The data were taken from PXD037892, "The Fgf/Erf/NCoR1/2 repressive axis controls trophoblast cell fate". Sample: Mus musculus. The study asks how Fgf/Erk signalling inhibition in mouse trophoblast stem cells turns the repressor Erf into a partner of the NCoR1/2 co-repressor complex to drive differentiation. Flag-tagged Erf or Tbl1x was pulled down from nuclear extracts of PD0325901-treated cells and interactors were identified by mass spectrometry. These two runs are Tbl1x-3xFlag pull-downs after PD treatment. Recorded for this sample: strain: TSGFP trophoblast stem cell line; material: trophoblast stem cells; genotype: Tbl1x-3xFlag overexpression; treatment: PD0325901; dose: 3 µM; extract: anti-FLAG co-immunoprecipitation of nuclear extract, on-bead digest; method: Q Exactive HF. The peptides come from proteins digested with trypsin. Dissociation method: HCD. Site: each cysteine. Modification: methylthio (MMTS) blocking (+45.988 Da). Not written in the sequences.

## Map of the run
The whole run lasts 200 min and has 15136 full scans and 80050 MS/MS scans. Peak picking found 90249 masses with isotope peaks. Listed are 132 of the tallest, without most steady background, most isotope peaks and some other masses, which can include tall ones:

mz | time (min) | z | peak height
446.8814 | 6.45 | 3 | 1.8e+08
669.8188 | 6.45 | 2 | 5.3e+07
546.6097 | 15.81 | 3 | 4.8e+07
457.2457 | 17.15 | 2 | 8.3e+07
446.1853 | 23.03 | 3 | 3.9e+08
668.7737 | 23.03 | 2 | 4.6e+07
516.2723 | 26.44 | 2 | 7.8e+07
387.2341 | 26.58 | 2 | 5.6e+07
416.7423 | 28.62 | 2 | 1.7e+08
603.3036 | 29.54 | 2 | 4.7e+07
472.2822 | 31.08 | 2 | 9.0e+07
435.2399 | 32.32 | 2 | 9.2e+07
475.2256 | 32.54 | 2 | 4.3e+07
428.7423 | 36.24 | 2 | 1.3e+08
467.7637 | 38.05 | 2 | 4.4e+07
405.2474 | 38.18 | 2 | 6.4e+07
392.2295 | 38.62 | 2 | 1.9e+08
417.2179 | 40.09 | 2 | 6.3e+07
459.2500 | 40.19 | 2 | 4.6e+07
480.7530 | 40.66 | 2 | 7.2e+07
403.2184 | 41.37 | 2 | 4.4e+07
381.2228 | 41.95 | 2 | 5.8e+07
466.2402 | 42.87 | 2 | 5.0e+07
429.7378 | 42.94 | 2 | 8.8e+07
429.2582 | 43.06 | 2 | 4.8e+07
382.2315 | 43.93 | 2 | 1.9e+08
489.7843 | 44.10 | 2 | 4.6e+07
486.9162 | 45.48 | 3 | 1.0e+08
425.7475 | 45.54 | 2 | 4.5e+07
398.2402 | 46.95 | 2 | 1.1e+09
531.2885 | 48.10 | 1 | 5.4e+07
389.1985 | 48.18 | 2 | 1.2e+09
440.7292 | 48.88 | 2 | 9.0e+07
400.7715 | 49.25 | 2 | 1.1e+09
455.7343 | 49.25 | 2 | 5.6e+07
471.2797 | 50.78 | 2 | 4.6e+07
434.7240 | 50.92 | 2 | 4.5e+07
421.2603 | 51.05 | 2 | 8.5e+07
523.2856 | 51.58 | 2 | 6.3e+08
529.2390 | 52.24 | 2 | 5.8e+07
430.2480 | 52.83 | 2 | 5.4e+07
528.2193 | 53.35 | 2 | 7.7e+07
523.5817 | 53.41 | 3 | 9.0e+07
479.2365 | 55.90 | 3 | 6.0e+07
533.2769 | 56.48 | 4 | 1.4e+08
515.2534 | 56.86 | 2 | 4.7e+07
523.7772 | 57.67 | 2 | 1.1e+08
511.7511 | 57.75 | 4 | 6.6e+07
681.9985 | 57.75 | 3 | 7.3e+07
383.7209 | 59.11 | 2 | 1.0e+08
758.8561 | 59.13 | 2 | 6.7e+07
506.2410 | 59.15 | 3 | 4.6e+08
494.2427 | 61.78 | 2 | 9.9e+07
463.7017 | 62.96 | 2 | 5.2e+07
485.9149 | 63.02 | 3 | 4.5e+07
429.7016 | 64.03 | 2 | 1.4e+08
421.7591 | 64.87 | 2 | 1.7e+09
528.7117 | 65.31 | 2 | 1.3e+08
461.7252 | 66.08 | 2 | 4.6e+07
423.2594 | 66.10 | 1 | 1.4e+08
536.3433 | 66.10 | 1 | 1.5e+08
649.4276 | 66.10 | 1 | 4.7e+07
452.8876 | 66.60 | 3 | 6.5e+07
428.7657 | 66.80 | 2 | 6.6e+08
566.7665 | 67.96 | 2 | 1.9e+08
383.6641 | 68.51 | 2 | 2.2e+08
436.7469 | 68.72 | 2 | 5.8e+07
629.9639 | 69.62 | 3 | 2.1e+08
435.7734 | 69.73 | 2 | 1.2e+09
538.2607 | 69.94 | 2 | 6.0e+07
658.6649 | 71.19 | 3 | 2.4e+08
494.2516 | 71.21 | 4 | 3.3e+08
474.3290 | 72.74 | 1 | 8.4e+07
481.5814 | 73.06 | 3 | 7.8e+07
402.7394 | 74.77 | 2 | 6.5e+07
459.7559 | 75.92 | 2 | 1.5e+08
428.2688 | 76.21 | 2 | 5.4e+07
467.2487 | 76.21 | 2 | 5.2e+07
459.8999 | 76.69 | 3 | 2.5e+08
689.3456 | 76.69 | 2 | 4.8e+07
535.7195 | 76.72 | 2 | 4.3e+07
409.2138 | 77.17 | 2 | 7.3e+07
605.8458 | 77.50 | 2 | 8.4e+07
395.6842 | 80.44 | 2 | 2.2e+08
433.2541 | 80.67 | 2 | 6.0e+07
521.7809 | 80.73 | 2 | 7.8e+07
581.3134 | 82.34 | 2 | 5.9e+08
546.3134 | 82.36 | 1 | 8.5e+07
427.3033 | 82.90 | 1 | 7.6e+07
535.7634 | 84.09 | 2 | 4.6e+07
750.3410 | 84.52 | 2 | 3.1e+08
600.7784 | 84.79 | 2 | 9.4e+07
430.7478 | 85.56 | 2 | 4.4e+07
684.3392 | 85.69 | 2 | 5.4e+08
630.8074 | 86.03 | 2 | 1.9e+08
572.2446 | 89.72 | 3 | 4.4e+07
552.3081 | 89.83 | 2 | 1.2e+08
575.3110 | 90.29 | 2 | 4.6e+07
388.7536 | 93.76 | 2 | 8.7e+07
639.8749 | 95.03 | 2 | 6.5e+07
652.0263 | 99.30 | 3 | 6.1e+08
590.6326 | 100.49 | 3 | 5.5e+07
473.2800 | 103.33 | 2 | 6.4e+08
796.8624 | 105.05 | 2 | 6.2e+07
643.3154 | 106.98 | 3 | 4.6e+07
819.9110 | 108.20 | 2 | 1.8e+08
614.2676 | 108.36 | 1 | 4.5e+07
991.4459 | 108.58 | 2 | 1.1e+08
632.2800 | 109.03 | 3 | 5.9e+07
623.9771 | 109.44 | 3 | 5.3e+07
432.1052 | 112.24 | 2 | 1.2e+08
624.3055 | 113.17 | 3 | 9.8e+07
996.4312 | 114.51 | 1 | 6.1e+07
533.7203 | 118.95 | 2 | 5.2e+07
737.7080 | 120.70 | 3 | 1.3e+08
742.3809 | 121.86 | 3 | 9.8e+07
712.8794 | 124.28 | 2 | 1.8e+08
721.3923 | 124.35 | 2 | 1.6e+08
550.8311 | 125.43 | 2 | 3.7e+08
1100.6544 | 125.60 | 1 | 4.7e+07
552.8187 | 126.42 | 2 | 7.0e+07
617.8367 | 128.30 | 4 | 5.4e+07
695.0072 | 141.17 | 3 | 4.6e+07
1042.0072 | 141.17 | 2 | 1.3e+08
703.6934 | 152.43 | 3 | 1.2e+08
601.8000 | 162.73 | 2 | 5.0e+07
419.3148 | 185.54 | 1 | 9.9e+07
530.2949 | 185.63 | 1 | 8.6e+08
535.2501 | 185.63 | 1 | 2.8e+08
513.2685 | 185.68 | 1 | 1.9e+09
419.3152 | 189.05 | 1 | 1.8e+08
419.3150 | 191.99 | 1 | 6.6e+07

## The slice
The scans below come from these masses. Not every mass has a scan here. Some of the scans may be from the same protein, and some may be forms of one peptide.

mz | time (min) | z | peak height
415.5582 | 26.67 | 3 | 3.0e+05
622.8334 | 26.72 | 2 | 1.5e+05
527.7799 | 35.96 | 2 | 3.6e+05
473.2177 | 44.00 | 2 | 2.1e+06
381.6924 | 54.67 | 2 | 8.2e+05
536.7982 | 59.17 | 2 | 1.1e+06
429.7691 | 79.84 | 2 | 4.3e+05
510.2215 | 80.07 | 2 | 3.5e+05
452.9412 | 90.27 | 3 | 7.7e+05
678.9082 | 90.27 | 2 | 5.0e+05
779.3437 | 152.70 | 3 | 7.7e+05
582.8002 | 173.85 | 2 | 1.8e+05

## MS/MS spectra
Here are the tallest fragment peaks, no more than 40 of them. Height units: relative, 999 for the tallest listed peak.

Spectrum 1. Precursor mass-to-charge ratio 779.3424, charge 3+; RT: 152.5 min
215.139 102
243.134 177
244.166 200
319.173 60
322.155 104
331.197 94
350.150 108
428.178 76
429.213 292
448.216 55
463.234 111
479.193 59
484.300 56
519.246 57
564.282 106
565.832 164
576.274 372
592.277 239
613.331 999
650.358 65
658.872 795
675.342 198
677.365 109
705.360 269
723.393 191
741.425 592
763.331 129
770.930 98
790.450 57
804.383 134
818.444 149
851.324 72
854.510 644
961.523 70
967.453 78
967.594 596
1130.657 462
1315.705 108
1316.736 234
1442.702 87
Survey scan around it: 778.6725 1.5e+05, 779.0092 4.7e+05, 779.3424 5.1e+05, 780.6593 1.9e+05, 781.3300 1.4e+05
Suggested sequence: unidentified

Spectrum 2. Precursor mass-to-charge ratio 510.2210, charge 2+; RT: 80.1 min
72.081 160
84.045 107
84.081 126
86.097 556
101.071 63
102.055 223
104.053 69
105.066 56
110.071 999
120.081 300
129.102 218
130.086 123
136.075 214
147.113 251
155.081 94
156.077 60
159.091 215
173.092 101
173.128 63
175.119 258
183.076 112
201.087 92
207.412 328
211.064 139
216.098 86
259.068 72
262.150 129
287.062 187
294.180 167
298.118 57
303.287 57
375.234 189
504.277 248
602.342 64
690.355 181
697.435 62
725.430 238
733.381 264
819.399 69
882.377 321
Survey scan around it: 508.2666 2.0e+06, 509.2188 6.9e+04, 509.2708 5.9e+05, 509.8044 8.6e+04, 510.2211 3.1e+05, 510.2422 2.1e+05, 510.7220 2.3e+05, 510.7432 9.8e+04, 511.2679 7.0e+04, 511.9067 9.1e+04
Suggested sequence: HCMQLWR
Confidence: firm
Labelled peaks: y1+ at 175.119; y4+ at 602.342; y5+ at 733.381; y6+ at 882.377; b2+ at 287.062; a2+ at 259.068; imm Q-NH3 at 84.045; imm L/I at 86.097; imm Q at 101.071; imm M at 104.053; imm H at 110.071; imm W at 159.091

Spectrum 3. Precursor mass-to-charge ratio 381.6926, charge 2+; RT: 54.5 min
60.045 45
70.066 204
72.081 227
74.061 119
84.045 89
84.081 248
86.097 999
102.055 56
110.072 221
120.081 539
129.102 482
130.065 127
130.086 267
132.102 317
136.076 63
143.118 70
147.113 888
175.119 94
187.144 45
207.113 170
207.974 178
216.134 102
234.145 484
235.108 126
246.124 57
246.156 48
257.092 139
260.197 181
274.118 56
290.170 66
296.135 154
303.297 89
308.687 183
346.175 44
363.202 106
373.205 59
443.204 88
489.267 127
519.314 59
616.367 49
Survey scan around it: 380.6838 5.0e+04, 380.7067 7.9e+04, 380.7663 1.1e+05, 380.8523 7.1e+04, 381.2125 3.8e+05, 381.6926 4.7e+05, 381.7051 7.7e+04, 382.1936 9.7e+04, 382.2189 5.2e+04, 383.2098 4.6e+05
Suggested sequence: no reliable match

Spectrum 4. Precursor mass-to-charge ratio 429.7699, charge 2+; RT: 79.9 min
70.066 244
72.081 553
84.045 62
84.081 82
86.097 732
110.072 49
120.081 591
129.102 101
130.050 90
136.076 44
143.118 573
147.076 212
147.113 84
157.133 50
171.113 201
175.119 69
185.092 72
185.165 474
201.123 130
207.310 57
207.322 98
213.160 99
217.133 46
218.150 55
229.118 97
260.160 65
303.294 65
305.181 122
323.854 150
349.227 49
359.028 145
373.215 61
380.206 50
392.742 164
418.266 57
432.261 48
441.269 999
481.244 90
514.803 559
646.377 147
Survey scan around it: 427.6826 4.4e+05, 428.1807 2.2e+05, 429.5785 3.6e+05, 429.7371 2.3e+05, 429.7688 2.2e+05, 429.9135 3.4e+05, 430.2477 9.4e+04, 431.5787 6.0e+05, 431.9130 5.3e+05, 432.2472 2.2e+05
Suggested sequence: VIDIISAK
Confidence: firm
Labelled peaks: y1+ at 147.113; y2+ at 218.150; y3+ at 305.181; y4+ at 418.266; y6+ at 646.377; b2+ at 213.160; b4+ at 441.269; y1-H2O+ at 129.102; y2-NH3+ at 201.123; a2+ at 185.165; int ID at 229.118; imm V at 72.081; imm K-NH3 at 84.081; imm L/I at 86.097

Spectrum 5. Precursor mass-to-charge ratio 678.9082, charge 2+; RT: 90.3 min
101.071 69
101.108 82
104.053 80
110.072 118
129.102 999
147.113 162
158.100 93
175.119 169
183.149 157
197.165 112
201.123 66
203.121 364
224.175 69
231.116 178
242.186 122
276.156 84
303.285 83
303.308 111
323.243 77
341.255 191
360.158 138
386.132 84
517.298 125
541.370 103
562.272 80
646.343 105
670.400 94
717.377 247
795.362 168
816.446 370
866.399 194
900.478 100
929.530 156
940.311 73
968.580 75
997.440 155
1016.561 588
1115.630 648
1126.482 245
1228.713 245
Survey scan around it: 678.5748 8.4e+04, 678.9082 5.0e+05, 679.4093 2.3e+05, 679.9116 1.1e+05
Suggested sequence: KLVSIVAEQLEK
Confidence: firm
Labelled peaks: y1+ at 147.113; y2+ at 276.156; y4+ at 517.298; y5+ at 646.343; y6+ at 717.377; y7+ at 816.446; y8+ at 929.530; y9+ at 1016.561; y10+ at 1115.630; y11+ at 1228.713; b2+ at 242.186; b3+ at 341.255; b5+ at 541.370; b9+ at 968.580; y1-H2O+ at 129.102; b2-H2O+ at 224.175; b3-H2O+ at 323.243; a1+ at 101.108; parent-NH3++ at 670.400; int SI at 201.123; imm Q at 101.071

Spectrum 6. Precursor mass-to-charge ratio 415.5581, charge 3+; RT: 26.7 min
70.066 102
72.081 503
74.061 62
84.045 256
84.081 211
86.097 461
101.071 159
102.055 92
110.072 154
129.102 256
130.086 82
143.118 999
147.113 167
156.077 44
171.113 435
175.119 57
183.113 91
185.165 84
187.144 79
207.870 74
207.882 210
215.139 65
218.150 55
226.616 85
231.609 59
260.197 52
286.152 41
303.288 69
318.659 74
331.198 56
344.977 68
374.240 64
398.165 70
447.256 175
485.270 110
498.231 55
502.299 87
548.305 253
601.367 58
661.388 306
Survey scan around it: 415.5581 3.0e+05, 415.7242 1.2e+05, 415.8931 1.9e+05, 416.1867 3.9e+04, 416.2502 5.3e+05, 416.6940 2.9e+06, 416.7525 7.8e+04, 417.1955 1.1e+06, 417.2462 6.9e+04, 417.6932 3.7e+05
Suggested sequence: ERETQVQNLK
Confidence: firm
Labelled peaks: y1+ at 147.113; y1++ at 74.061; y2+ at 260.197; y3+ at 374.240; y4+ at 502.299; y5+ at 601.367; b2+ at 286.152; y1-H2O+ at 129.102; y1-NH3+ at 130.086; y4-NH3+ at 485.270; b3-NH3+ at 398.165; b4-H2O+ at 498.231; a1+ at 102.055; imm V at 72.081; imm E-H2O at 84.045; imm K-NH3 at 84.081; imm L/I at 86.097; imm Q at 101.071

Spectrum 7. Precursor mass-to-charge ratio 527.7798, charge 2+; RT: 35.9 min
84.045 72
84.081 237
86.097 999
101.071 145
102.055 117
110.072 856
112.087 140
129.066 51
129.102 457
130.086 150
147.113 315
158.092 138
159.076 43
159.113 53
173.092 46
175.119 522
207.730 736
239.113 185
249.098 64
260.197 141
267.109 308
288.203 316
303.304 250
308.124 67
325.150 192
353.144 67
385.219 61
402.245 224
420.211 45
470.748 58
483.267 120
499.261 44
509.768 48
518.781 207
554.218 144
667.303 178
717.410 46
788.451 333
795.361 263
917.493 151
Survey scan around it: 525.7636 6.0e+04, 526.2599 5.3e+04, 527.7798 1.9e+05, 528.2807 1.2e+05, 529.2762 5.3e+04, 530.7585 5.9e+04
Suggested sequence: HEASELQIK
Confidence: firm
Labelled peaks: y1+ at 147.113; y2+ at 260.197; y6+ at 717.410; y7+ at 788.451; y8+ at 917.493; b2+ at 267.109; b5+ at 554.218; b6+ at 667.303; b7+ at 795.361; y1-H2O+ at 129.102; y1-NH3+ at 130.086; b2-H2O+ at 249.098; b6-H2O++ at 325.150; a2+ at 239.113; int AS at 159.076; imm E-H2O at 84.045; imm K-NH3 at 84.081; imm L/I at 86.097; imm Q at 101.071; imm E at 102.055; imm H at 110.072

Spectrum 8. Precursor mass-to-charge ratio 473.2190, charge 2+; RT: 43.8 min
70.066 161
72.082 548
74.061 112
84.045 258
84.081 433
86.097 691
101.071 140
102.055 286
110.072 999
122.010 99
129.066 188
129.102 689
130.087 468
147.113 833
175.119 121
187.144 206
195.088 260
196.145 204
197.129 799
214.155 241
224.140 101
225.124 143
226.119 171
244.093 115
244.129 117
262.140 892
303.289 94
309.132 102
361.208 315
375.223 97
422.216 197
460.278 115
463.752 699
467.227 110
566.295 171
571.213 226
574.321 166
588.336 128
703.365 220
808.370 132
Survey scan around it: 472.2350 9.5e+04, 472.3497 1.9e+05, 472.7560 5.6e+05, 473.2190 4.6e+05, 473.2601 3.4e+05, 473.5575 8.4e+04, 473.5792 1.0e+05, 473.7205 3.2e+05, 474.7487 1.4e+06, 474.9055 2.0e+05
Suggested sequence: HGNLCLDK
Confidence: firm
Labelled peaks: y1+ at 147.113; y2+ at 262.140; y3+ at 375.223; y7+ at 808.370; b2+ at 195.088; b3+ at 309.132; b4+ at 422.216; b5+ at 571.213; y1-H2O+ at 129.102; y1-NH3+ at 130.087; y2-H2O+ at 244.129; imm K-NH3 at 84.081; imm L/I at 86.097; imm H at 110.072
Further peaks fit a co-eluting peptide: QIENVVDK, 2+, precursor 472.76. Ions: y3+ at 361.208; y4+ at 460.278; y5+ at 574.321; y6+ at 703.365

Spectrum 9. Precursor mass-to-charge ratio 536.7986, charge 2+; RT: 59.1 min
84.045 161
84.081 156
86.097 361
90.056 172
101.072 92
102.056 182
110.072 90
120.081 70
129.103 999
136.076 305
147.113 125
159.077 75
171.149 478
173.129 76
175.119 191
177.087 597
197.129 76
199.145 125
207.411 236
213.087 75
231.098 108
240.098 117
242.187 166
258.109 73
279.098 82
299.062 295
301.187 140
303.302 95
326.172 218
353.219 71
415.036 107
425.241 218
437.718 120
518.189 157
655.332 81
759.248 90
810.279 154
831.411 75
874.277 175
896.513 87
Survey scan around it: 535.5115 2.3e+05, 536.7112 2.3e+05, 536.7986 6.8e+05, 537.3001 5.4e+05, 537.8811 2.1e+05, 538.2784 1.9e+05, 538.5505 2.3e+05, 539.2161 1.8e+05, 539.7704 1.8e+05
Suggested sequence: IKPVEVTESA
Confidence: tentative
Labelled peaks: y1+ at 90.056; y2+ at 177.087; y8+ at 831.411; b2+ at 242.187; b8+ at 896.513; y2-H2O+ at 159.077; int PVE at 326.172; int PVEV at 425.241; int PVEVTE at 655.332; imm E-H2O at 84.045; imm K-NH3 at 84.081; imm L/I at 86.097; imm E at 102.056

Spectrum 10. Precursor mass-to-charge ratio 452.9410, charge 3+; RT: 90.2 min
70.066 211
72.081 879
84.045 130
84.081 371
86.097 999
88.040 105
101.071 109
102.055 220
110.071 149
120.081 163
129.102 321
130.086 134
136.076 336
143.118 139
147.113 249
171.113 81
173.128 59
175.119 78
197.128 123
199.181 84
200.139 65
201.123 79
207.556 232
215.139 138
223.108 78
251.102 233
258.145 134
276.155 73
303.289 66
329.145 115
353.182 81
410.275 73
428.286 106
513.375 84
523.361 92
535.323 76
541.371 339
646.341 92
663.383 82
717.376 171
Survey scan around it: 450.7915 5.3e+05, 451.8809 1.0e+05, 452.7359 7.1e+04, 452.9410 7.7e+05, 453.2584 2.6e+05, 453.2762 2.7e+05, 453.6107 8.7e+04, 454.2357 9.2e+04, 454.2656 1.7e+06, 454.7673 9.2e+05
Same neutral mass as scan 5, at another charge and at about the same time. Shared peaks include that scan's b5+, y1+, y2+, y5+ and y6+.
Suggested sequence: KLVSIVAEQLEK
Confidence: firm
Labelled peaks: y1+ at 147.113; y2+ at 276.155; y5+ at 646.341; y6+ at 717.376; b4+ at 428.286; b5+ at 541.371; y1-H2O+ at 129.102; y1-NH3+ at 130.086; y2-H2O+ at 258.145; b4-H2O+ at 410.275; b5-H2O+ at 523.361; a5+ at 513.375; int VA-CO at 143.118; int VA at 171.113; int SI-CO at 173.128; int SI at 201.123; int AEQ at 329.145; imm V at 72.081; imm E-H2O at 84.045; imm K-NH3 at 84.081; imm L/I at 86.097; imm Q at 101.071; imm E at 102.055

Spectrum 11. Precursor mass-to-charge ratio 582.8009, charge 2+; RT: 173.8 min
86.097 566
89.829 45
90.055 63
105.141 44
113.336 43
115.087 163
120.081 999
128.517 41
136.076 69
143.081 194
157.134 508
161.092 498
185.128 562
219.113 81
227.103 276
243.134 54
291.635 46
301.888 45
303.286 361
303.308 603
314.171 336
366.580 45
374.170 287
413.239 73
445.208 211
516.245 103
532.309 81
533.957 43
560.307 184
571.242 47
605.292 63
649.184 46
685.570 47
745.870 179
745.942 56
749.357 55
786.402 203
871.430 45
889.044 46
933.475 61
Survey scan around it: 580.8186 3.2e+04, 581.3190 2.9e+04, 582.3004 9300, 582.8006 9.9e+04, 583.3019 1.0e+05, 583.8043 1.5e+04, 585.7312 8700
Suggested sequence: ALEVFPEFAAA
Confidence: firm
Labelled peaks: y1+ at 90.055; y2+ at 161.092; y6+ at 605.292; b2+ at 185.128; b3+ at 314.171; b4+ at 413.239; b5+ at 560.307; b7+ at 786.402; b8+ at 933.475; y2-H2O+ at 143.081; a2+ at 157.134; a5+ at 532.309; int FA at 219.113; int PE at 227.103; int LE at 243.134; int FPE at 374.170; int PEFA at 445.208; int PEFAA at 516.245; imm L/I at 86.097; imm F at 120.081

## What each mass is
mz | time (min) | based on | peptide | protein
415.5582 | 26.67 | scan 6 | ERETQVQNLK | Trip11
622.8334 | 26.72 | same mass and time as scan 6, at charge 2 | ERETQVQNLK | Trip11
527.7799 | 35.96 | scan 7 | HEASELQIK | Trip11
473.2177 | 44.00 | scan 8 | HGNLCLDK | Ogt
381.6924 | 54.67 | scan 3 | no label | -
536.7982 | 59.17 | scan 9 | IKPVEVTESA (only a guess) | Ogt, if the peptide is right
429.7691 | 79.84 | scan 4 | VIDIISAK | Trip11
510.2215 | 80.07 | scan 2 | HCMQLWR | Ogt
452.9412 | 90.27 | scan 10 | KLVSIVAEQLEK | Ogt
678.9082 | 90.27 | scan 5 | KLVSIVAEQLEK | Ogt
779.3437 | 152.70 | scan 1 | no label | -
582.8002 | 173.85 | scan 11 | ALEVFPEFAAA | Ogt

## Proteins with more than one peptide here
- Scans 2, 5, 8, 10 and 11: 4 peptides of UDP-N-acetylglucosamine--peptide N-acetylglucosaminyltransferase 110 kDa subunit (Ogt, Q8CGY8). These scans cover residues 43-49, 353-363, 488-499 and 527-534 of its 1046 residues. Scan 9 may belong here too.
- Scans 4, 6 and 7: 3 peptides of Thyroid hormone receptor interactor 11 (Trip11, B2RY51). These scans cover residues 82-90, 646-655 and 1119-1126 of its 1976 residues.